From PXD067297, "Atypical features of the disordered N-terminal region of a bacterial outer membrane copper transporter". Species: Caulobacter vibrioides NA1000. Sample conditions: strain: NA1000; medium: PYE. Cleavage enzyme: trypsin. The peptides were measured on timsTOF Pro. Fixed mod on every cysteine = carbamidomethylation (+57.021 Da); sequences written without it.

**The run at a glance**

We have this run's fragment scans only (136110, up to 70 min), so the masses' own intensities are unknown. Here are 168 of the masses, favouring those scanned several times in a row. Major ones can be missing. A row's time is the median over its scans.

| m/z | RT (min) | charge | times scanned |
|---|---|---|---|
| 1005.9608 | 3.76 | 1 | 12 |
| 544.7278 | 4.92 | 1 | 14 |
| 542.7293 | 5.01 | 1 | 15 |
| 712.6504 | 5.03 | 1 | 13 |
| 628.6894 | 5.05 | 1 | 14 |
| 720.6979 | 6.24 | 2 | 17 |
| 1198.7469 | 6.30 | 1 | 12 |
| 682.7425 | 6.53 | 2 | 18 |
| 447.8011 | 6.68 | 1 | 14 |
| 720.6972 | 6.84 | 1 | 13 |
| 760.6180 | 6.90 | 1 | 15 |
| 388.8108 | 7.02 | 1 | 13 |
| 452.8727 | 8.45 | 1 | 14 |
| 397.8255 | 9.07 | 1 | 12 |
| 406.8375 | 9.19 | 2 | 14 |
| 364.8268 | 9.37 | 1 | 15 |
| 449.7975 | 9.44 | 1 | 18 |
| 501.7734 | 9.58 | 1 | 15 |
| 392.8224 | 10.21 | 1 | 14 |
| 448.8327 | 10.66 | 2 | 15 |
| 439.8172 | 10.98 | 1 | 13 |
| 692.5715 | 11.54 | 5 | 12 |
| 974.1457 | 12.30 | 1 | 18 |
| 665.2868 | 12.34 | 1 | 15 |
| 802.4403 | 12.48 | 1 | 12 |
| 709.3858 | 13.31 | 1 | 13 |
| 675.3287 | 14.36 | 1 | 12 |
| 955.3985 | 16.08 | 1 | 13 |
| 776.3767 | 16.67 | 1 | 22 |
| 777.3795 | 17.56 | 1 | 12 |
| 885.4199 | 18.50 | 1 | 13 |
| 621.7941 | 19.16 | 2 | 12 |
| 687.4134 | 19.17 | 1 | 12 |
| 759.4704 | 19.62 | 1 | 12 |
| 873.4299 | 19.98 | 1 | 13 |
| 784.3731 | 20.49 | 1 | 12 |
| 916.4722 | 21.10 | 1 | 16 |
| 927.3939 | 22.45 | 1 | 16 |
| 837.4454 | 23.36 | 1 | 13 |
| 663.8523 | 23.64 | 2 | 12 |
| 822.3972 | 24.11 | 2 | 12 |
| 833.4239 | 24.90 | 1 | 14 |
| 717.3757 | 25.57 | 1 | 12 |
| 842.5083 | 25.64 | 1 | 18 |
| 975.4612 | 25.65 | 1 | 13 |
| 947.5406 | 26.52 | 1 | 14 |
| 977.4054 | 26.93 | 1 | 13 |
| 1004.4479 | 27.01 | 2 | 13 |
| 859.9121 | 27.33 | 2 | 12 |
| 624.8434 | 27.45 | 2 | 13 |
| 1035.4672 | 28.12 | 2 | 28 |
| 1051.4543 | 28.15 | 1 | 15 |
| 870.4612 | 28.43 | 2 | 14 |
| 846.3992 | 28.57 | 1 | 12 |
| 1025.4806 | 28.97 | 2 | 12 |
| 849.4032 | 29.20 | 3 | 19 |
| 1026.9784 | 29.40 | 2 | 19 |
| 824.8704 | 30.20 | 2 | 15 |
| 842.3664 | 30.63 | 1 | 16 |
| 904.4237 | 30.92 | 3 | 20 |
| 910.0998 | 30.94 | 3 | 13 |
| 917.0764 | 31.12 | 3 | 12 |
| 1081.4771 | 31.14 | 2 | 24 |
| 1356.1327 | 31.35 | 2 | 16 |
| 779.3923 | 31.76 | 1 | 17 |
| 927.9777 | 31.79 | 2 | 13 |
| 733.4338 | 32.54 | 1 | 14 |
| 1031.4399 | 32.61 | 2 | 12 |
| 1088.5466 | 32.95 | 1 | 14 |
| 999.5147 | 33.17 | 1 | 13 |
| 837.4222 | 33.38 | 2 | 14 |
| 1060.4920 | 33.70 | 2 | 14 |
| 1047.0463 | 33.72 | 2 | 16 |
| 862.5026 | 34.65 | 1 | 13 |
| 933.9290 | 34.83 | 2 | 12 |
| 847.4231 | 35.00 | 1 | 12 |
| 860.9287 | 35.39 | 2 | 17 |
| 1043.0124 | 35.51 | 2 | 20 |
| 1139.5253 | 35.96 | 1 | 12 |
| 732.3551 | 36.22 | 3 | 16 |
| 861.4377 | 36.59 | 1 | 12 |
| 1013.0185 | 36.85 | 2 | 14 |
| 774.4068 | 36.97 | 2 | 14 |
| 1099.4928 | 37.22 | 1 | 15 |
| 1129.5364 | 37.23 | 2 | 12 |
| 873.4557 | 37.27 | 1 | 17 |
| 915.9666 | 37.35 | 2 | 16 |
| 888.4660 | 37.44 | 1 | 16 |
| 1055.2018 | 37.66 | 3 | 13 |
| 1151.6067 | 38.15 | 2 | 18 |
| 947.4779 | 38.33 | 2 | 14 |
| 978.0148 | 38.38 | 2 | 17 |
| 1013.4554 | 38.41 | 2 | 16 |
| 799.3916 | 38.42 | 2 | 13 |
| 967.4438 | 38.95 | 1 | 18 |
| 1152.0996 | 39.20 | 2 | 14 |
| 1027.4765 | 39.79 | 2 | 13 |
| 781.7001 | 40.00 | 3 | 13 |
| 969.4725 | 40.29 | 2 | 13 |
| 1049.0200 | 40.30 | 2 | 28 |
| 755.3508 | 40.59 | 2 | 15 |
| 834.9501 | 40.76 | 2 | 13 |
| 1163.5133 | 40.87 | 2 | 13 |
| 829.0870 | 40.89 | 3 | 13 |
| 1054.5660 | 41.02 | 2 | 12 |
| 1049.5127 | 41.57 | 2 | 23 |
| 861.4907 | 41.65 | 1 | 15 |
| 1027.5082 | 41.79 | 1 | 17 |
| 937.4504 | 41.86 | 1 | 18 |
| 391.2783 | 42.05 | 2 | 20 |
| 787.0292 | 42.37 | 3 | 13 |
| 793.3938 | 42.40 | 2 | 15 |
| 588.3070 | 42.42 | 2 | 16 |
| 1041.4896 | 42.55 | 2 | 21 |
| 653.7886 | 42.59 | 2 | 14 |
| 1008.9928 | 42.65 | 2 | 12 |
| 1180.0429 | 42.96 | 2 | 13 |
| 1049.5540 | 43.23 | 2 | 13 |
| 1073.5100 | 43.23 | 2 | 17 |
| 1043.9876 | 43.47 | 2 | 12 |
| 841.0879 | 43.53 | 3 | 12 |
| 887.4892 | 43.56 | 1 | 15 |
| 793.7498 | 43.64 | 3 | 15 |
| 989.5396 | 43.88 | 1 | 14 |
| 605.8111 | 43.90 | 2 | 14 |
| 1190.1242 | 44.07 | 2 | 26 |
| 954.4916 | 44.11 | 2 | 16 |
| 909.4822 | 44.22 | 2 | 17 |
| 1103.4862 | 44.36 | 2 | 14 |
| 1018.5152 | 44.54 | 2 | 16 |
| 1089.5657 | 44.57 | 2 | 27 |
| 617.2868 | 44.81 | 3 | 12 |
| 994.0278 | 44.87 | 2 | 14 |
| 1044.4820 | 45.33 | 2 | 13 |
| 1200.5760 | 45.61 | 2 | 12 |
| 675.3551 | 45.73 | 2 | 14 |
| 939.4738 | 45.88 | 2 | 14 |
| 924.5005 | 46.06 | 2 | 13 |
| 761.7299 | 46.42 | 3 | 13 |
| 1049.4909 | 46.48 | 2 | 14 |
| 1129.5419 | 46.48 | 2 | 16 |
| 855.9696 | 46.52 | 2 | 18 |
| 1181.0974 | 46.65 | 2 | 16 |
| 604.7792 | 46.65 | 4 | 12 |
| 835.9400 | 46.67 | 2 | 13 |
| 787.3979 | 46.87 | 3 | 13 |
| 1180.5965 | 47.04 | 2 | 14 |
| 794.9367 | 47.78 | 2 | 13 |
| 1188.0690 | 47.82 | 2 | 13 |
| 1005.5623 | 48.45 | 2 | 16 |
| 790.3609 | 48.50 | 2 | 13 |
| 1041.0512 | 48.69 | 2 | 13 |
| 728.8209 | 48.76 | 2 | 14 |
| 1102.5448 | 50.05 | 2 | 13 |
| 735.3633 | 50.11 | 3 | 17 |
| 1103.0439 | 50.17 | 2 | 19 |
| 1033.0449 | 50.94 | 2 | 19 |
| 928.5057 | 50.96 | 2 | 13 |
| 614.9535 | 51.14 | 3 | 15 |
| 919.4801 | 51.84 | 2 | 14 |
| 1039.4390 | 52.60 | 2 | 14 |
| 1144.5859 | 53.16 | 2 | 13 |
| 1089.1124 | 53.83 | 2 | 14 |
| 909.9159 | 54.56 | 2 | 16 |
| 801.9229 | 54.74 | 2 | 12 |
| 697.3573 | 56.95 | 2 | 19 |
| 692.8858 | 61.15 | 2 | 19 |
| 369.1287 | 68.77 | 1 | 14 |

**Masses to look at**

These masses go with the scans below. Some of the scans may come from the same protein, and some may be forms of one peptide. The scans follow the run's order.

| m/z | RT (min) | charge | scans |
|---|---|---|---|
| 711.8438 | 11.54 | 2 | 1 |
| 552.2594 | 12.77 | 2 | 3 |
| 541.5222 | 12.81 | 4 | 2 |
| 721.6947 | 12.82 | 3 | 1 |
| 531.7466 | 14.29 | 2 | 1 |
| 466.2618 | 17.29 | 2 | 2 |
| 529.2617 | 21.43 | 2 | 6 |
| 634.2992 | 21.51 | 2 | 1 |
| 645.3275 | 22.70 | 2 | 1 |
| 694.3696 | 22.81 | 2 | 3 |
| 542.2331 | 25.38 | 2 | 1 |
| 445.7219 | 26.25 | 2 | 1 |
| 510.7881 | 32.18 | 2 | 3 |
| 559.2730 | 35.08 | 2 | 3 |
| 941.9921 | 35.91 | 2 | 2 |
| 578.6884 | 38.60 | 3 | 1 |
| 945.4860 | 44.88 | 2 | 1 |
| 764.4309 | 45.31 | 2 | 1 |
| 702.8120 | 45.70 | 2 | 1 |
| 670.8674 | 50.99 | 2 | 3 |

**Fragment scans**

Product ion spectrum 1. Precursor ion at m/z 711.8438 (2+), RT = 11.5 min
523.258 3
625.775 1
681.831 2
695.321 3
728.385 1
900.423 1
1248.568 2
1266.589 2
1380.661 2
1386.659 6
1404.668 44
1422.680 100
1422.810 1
Assignment: GPRPDGDRPQGDR
Certainty: 90%
Not ruled out: n/a
Peak identities: 523.258: b5, 695.321: b7, 728.385: y6, 900.423: y8, 1248.568: b12, 1422.680: precursor

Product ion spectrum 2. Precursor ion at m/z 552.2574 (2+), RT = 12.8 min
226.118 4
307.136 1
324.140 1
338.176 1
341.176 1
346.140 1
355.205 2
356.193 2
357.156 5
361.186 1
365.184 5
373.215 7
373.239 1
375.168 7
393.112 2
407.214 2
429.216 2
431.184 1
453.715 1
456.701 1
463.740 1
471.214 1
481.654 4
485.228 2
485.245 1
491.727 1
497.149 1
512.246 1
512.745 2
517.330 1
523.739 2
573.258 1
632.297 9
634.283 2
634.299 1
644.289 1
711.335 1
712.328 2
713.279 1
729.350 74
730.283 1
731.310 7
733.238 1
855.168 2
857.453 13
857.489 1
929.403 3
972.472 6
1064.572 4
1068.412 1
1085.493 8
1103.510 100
Assignment: MDKPGSDPTR
Certainty: 99%
Not ruled out: n/a
Peak identities: 355.205: y3-H2O, 356.193: y3-NH3, 357.156: b3-H2O, 365.184: y7^2, 373.215: y3, 375.168: b3, 471.214: y4-NH3, 632.297: y6, 711.335: y7-H2O, 712.328: y7-NH3, 713.279: b7-H2O, 729.350: y7, 731.310: b7, 857.453: y8, 929.403: b9, 972.472: y9, 1103.510: precursor

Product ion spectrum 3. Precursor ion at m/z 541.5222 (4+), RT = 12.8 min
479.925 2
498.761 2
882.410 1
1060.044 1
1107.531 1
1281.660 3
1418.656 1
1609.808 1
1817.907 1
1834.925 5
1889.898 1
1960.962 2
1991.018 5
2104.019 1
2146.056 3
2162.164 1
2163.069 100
Assignment: GDRPQGDRPQGDRPQQTVR
Certainty: 90%
Not ruled out: n/a
Peak identities: 479.925: y12^3, 882.410: b8, 1107.531: b10, 1281.660: y11, 1418.656: b13-NH3, 1609.808: y14, 1817.907: y16-NH3, 1834.925: y16, 1889.898: b17, 1991.018: y17, 2163.069: precursor

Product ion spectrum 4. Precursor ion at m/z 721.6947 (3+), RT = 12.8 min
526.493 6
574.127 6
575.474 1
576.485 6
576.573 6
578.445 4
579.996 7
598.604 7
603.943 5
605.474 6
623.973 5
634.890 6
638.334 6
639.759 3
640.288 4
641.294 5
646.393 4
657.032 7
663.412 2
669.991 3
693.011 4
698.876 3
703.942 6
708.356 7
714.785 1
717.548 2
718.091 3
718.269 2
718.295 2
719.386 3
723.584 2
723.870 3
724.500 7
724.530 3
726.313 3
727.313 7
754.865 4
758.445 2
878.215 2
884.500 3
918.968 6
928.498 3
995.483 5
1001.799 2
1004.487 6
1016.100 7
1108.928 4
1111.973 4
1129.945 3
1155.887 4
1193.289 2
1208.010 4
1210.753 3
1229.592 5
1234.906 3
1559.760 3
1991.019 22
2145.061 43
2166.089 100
Assignment: GDRPQGDRPQGDRPQQTVR
Certainty: 60%
Not ruled out: n/a
Peak identities: 640.288: b12^2, 719.386: y12^2, 726.313: b7, 884.500: y7, 1991.019: y17

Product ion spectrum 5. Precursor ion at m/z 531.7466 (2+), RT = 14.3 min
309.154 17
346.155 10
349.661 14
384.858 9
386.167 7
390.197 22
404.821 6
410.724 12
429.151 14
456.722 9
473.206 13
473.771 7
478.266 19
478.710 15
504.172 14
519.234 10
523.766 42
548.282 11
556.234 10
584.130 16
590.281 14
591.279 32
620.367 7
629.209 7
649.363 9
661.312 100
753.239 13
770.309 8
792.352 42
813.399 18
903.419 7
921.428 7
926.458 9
Assignment: AAQMAAEDAGK
Certainty: 99%
Not ruled out: n/a
Peak identities: 390.197: y4, 519.234: y5, 590.281: y6, 661.312: y7, 770.309: b8-H2O, 792.352: y8

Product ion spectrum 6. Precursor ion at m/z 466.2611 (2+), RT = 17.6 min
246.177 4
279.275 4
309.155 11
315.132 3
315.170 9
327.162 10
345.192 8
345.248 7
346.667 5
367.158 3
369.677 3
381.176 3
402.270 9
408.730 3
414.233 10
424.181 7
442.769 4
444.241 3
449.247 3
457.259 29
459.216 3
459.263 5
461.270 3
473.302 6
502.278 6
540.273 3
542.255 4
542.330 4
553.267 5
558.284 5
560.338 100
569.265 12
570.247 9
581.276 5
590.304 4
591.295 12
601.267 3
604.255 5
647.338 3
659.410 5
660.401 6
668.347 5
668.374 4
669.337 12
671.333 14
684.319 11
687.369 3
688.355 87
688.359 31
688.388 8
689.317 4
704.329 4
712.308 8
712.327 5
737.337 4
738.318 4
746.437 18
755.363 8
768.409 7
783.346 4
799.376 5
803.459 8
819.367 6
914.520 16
Assignment: QGSVSAGVVK
Certainty: 99%
Not ruled out: n/a
Peak identities: 246.177: y2, 345.248: y3, 402.270: y4, 457.259: precursor-H2O^2, 459.216: b5, 473.302: y5, 542.330: y6-H2O, 560.338: y6, 569.265: b7-H2O, 570.247: b7-NH3, 659.410: y7, 746.437: y8, 803.459: y9

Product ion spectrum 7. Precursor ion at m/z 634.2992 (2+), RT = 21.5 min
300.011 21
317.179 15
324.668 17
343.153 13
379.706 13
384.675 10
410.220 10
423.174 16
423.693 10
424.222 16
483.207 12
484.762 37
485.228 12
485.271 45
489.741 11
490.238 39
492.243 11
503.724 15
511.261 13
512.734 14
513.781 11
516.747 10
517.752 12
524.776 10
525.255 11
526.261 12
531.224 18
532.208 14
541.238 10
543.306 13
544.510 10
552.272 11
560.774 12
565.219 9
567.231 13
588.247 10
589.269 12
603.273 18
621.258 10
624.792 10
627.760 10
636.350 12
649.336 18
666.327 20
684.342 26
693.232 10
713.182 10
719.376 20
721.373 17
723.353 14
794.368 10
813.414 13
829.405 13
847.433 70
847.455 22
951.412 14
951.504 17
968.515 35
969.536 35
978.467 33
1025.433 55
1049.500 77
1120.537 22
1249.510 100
Assignment: KSTPYAAQMAAE
Certainty: 99%
Not ruled out: n/a
Peak identities: 317.179: b3, 324.668: b6^2, 424.222: b8^2, 489.741: b9^2, 516.747: b10-NH3^2, 525.255: b10^2, 531.224: y5-H2O, 532.208: y5-NH3, 552.272: b11-NH3^2, 560.774: b11^2, 719.376: b7, 829.405: b8-H2O, 847.433: b8, 951.412: y9, 978.467: b9, 1049.500: b10, 1120.537: b11

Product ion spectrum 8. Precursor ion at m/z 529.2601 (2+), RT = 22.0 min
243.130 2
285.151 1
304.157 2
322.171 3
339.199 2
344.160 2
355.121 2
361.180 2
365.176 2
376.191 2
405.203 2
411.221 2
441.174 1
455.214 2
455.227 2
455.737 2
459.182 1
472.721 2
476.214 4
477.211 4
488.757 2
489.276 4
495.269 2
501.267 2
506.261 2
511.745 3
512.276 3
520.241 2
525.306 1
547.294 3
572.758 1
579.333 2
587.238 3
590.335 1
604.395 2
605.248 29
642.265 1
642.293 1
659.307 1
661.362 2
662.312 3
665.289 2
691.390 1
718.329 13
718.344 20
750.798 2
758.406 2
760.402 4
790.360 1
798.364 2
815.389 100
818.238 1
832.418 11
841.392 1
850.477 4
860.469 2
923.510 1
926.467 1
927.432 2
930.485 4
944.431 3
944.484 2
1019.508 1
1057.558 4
Assignment: LEPLEDGER
Certainty: 99%
Not ruled out: n/a
Peak identities: 243.130: b2, 304.157: y2, 322.171: b3-H2O, 344.160: y3-NH3, 361.180: y3, 455.214: internal PLED, 459.182: y4-NH3, 472.721: y8^2, 476.214: y4, 587.238: y5-H2O, 605.248: y5, 718.344: y6, 798.364: y7-NH3, 815.389: y7, 944.431: y8

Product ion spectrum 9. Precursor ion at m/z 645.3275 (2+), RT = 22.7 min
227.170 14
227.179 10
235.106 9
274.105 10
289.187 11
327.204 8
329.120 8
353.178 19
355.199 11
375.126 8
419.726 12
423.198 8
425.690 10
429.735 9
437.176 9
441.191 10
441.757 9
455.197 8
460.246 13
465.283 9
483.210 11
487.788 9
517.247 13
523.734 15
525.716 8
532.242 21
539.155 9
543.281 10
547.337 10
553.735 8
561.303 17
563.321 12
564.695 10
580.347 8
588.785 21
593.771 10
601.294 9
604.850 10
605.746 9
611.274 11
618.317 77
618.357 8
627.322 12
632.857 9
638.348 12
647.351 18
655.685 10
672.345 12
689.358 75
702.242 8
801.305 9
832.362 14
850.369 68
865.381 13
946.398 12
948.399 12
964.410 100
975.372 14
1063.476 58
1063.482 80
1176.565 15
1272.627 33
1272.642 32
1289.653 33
Assignment: ILVN(+0.98)CAGTGNAAK
Certainty: 98%
Not ruled out: n/a
Peak identities: 227.179: b2, 289.187: y3, 460.246: y5, 523.734: y11-NH3^2, 532.242: y11^2, 543.281: y6-H2O, 561.303: y6, 588.785: y12^2, 601.294: b5, 618.317: y7, 672.345: b6, 689.358: y8, 832.362: y9-NH3, 946.398: y10-H2O, 964.410: y10, 1063.482: y11, 1176.565: y12, 1289.653: precursor

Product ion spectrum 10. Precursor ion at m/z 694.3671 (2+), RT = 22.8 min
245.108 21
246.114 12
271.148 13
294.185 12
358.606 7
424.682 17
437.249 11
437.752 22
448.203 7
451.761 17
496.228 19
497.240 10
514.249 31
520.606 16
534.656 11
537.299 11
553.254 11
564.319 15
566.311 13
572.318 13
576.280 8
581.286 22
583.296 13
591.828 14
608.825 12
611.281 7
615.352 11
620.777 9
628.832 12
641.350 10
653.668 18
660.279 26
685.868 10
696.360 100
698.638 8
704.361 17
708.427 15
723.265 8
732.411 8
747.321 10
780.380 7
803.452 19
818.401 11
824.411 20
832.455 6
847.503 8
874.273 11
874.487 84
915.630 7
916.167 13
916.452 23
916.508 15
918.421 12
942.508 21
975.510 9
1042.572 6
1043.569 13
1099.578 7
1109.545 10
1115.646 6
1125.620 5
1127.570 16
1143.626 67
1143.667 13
Assignment: GPRPGVPAAAPATPE
Certainty: 85%
Not ruled out: n/a
Peak identities: 437.752: b10^2, 514.249: y5, 564.319: b6, 572.318: b13^2, 608.825: y13-NH3^2, 732.411: b8, 803.452: b9, 824.411: y9, 874.487: b10, 1042.572: b12, 1125.620: b13-H2O, 1143.626: b13

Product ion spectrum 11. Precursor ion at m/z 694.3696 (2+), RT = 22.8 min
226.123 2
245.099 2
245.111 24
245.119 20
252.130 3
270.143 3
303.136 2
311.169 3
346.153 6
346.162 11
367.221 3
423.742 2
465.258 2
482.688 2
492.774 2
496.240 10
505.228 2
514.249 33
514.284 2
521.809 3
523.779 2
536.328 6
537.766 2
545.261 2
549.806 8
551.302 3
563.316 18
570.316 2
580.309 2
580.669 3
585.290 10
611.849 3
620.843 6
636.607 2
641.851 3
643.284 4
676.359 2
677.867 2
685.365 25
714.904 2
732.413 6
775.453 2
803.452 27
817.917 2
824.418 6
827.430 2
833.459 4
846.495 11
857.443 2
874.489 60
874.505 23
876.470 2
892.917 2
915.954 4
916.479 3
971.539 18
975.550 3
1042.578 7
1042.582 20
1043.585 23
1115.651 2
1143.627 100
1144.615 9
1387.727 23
Same precursor as scan 10 and at about the same time. The peaks in common include that scan's b8, b9, b10, b12, b13, y5 and y9.
Assignment: GPRPGVPAAAPATPE
Certainty: 99%
Not ruled out: n/a
Peak identities: 245.111: y2, 270.143: internal PAT, 311.169: internal PAAA, 346.162: y3, 465.258: b5, 496.240: y5-H2O, 514.249: y5, 563.316: b13-H2O^2, 585.290: y6, 611.849: b14-H2O^2, 620.843: b14^2, 685.365: precursor-H2O^2, 732.413: b8, 775.453: a9, 803.452: b9, 824.418: y9, 846.495: a10, 874.489: b10, 971.539: b11, 1042.578: b12, 1143.627: b13, 1387.727: precursor

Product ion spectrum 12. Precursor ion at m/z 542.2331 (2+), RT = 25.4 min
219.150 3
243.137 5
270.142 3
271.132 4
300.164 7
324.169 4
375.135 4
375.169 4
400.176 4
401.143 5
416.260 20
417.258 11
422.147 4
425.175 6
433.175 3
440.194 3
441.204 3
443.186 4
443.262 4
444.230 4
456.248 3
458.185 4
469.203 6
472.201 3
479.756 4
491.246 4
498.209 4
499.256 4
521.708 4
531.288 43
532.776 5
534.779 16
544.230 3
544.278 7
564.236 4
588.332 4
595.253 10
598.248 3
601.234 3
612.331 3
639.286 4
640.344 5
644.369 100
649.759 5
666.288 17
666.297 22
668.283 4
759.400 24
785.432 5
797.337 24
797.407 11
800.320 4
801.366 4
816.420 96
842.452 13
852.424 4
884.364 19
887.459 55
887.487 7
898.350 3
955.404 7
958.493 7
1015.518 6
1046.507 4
Assignment: AGASMADMMAK
Certainty: 90%
Not ruled out: n/a
Peak identities: 469.203: y9-H2O^2, 498.209: y10-NH3^2, 595.253: y5, 666.297: y6, 797.337: y7, 884.364: y8, 955.404: y9

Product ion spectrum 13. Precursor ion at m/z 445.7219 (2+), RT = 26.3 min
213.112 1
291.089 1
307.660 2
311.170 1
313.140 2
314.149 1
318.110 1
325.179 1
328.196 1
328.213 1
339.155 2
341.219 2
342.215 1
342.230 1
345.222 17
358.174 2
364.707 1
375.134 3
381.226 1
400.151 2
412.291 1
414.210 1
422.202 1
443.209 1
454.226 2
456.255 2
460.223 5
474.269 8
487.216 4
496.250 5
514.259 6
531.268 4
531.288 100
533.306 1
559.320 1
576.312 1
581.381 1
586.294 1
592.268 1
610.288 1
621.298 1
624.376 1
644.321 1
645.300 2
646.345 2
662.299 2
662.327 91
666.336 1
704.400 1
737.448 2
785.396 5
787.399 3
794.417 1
Assignment: DLMGEGIR
Certainty: 99%
Not ruled out: n/a
Peak identities: 318.110: internal MGE, 328.196: y3-NH3, 345.222: y3, 375.134: internal MGEG, 456.255: y4-H2O, 474.269: y4, 514.259: y5-NH3, 531.288: y5, 644.321: y6-H2O, 645.300: y6-NH3, 662.327: y6

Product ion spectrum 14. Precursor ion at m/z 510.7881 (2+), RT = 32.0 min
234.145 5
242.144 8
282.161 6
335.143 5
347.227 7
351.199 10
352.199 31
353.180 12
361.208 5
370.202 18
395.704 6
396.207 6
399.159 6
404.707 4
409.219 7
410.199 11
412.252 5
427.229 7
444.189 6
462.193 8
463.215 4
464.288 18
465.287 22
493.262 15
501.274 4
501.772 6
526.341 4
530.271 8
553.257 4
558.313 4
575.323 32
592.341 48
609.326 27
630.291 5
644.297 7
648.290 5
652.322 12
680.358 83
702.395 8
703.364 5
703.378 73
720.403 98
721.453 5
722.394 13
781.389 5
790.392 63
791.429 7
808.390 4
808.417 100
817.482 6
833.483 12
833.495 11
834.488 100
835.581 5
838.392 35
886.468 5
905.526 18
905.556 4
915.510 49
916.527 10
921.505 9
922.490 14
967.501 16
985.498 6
Assignment: VLQAFDISK
Certainty: 99%
Not ruled out: n/a
Peak identities: 234.145: y2, 347.227: y3, 395.704: y7-H2O^2, 396.207: y7-NH3^2, 404.707: y7^2, 412.252: b4, 462.193: internal QAFD, 463.215: internal FDIS, 609.326: y5, 680.358: y6, 808.417: y7, 921.505: y8

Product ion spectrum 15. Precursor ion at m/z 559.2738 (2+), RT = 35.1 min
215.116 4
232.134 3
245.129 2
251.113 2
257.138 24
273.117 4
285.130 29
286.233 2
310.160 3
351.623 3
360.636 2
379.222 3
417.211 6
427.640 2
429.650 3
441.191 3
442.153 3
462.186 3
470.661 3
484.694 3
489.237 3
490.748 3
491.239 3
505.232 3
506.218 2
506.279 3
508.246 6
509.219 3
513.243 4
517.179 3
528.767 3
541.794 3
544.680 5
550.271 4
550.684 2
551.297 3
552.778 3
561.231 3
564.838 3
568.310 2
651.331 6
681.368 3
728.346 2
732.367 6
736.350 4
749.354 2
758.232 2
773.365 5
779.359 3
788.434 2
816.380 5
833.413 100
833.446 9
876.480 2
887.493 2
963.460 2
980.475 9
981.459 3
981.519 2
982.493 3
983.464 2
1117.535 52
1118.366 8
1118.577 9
Assignment: HFPLDAFDR
Certainty: 95%
Not ruled out: n/a
Peak identities: 257.138: a2, 273.117: y2-NH3, 285.130: b2, 417.211: y7^2, 490.748: y8^2, 508.246: y4, 550.271: precursor-H2O^2, 736.350: y6, 816.380: y7-NH3, 833.413: y7, 963.460: y8-NH3, 980.475: y8, 1117.535: precursor

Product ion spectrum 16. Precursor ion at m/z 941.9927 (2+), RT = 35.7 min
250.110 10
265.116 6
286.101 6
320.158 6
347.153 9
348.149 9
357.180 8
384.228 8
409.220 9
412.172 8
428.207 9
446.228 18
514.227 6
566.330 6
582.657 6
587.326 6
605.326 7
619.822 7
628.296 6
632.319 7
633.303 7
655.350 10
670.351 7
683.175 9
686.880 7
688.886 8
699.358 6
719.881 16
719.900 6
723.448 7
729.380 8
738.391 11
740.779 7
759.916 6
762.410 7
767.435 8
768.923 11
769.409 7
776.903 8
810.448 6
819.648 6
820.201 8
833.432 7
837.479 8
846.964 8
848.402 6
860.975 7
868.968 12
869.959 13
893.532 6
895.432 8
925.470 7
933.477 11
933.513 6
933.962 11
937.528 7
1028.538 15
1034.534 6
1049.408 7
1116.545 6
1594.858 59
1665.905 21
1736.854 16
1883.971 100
Assignment: no confident match

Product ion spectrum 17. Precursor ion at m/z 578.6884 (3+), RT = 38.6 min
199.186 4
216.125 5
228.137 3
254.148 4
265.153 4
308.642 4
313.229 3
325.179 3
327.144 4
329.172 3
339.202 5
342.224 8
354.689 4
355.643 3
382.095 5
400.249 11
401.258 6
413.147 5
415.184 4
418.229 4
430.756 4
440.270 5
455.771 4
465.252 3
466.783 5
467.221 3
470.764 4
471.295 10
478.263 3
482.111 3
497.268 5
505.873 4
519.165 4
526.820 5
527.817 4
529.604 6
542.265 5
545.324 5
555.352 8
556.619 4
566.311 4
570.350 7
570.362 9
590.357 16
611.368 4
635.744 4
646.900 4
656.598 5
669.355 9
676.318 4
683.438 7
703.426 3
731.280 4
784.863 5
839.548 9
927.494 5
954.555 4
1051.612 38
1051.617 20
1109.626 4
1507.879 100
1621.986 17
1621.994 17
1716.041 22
Assignment: LLSQLKPN(+0.98)GVLVAPVGK
Certainty: 98%
Not ruled out: n/a
Peak identities: 254.148: internal PVG, 342.224: b6^2, 400.249: y4, 471.295: y5, 555.352: b5, 570.362: y6, 590.357: y12^2, 646.900: y13^2, 683.438: b6, 839.548: y9, 954.555: y10, 1051.612: b10, 1507.879: y15

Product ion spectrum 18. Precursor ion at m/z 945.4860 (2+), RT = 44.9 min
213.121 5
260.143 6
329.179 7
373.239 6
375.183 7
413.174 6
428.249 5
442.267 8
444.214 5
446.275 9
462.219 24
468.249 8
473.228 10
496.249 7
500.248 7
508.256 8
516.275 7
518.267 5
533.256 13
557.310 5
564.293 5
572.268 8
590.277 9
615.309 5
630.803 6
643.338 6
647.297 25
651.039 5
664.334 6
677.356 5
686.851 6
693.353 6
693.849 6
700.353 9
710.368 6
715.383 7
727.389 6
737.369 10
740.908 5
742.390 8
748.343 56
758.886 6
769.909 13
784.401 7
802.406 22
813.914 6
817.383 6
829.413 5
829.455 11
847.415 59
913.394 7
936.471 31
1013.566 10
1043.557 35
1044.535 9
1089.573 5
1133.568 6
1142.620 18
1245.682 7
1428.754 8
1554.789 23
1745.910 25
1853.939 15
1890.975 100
Assignment: MKLDNTVAAVVTGGASGLGE
Certainty: 90%
Not ruled out: n/a
Peak identities: 260.143: b2, 329.179: internal ASGL, 375.183: y4, 444.214: y5-H2O, 462.219: y5, 533.256: y6, 572.268: y7-H2O, 590.277: y7, 647.297: y8, 748.343: y9, 784.401: b7-H2O, 802.406: b7, 829.413: y10-H2O, 847.415: y10, 936.471: precursor-H2O^2, 1043.557: b10, 1142.620: b11, 1428.754: b15, 1554.789: b17-H2O

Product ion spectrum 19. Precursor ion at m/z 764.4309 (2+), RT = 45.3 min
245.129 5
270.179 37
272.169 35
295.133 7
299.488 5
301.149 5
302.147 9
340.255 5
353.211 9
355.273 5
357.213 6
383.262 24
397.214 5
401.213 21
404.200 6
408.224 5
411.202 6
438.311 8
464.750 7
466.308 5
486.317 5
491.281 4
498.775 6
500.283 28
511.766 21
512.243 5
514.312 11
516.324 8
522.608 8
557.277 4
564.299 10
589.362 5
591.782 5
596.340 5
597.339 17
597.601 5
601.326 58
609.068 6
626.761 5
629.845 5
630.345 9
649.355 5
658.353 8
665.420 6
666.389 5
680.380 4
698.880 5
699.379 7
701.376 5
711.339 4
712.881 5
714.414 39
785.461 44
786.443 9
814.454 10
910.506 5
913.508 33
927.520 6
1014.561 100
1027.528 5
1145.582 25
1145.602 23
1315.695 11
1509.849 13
Assignment: IVGLMTQALTVEPR
Certainty: 99%
Not ruled out: n/a
Peak identities: 245.129: internal LM, 270.179: b3, 272.169: y2, 301.149: internal TQA, 383.262: b4, 401.213: y3, 498.775: y9-H2O^2, 500.283: y4, 514.312: b5, 564.299: y10-H2O^2, 597.339: b6-H2O, 601.326: y5, 629.845: y11^2, 649.355: y12-H2O^2, 658.353: y12^2, 698.880: y13-H2O^2, 699.379: y13-NH3^2, 714.414: y6, 785.461: y7, 814.454: b8, 910.506: b9-NH3, 913.508: y8, 927.520: b9, 1014.561: y9, 1145.602: y10, 1315.695: y12

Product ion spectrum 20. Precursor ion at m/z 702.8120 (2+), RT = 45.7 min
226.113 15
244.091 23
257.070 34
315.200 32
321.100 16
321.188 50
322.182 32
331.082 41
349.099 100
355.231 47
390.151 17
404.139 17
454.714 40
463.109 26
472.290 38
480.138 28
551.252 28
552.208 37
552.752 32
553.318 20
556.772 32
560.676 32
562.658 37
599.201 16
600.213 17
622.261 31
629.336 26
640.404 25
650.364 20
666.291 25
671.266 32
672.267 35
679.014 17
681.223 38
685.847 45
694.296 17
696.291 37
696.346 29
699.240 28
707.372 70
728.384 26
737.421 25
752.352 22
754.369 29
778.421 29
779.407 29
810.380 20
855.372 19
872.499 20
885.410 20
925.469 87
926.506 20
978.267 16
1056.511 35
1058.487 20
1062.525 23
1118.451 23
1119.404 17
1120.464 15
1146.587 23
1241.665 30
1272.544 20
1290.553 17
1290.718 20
Assignment: CGMMFAGFQDIK
Certainty: 70%
Not ruled out: n/a
Peak identities: 321.100: a3, 349.099: b3, 480.138: b4, 694.296: precursor-NH3^2, 707.372: y6, 778.421: y7, 925.469: y8, 1056.511: y9

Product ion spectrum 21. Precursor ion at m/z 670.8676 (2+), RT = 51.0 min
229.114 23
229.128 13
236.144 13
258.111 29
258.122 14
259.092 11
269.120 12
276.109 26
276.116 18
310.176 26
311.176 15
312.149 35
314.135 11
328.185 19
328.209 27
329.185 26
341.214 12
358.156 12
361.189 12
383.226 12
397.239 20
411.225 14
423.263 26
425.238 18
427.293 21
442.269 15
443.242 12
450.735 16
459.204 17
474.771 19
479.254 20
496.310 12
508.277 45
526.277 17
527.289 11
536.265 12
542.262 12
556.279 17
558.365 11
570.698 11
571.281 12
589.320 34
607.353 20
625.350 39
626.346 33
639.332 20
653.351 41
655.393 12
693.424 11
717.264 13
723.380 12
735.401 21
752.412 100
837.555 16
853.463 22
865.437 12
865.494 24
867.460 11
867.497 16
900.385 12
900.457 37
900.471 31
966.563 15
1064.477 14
Assignment: EVVIPDVITVQE
Certainty: 99%
Not ruled out: n/a
Peak identities: 229.114: b2, 258.111: y2-H2O, 259.092: y2-NH3, 276.116: y2, 310.176: b3-H2O, 328.185: b3, 358.156: y3-NH3, 423.263: b4-H2O, 425.238: internal VIPD, 459.204: y4-NH3, 589.320: y5, 625.350: a6, 653.351: b6, 752.412: b7, 865.494: b8, 900.471: y8, 966.563: b9

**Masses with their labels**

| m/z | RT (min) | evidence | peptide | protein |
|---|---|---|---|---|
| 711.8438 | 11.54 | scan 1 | GPRPDGDRPQGDR | infB |
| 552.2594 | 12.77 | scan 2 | MDKPGSDPTR | infB |
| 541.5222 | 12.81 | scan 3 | GDRPQGDRPQGDRPQQTVR | infB |
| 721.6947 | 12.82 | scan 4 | GDRPQGDRPQGDRPQQTVR (uncertain) | infB, if the peptide is right |
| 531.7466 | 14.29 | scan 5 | AAQMAAEDAGK | rpsK |
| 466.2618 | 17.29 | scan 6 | QGSVSAGVVK | infB |
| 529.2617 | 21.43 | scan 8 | LEPLEDGER | 3-hydroxyacyl CoA dehydrogenase (A0A0H3C4J0) |
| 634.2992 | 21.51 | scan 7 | KSTPYAAQMAAE | rpsK |
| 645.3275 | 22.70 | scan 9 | ILVN(+0.98)CAGTGNAAK | 3-hydroxyacyl CoA dehydrogenase (A0A0H3C4J0) |
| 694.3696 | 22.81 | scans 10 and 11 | GPRPGVPAAAPATPE | infB |
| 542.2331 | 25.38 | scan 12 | AGASMADMMAK | infB |
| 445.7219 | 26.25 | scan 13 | DLMGEGIR | 3-hydroxyacyl CoA dehydrogenase (A0A0H3C4J0) |
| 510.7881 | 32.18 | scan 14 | VLQAFDISK | infB |
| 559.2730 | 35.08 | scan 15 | HFPLDAFDR | 3-hydroxyacyl CoA dehydrogenase (A0A0H3C4J0) |
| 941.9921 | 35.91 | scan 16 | unassigned | - |
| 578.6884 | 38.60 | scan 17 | LLSQLKPN(+0.98)GVLVAPVGK | pcm |
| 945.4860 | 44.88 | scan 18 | MKLDNTVAAVVTGGASGLGE | 3-hydroxyacyl CoA dehydrogenase (A0A0H3C4J0) |
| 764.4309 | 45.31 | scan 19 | IVGLMTQALTVEPR | pcm |
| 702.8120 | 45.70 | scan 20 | CGMMFAGFQDIK (uncertain) | infB, if the peptide is right |
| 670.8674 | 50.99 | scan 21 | EVVIPDVITVQE | infB |

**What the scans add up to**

- Scans 1, 2, 3, 6, 10, 11, 12, 14 and 21: 8 peptides of Translation initiation factor IF-2 (infB, Q9AC25). These scans cover residues 22-31, 260-272, 277-295, 316-330, 425-436, 617-626, 788-798 and 918-926 of its 1009 residues. Scans 4 and 20 may belong here too.
- Scans 5 and 7: 2 peptides of Small ribosomal subunit protein uS11 (rpsK, B8H4F7). These scans cover residues 57-72 of its 129 residues.
- Scans 8, 9, 13, 15 and 18: 5 peptides of 3-hydroxyacyl CoA dehydrogenase (CCNA_00123, A0A0H3C4J0). These scans cover residues 1-20, 81-93, 106-114, 137-145 and 183-190 of its 260 residues.
- Scans 17 and 19: 2 peptides of Protein-L-isoaspartate O-methyltransferase (pcm, B8GX51). These scans cover residues 73-86 and 168-184 of its 222 residues.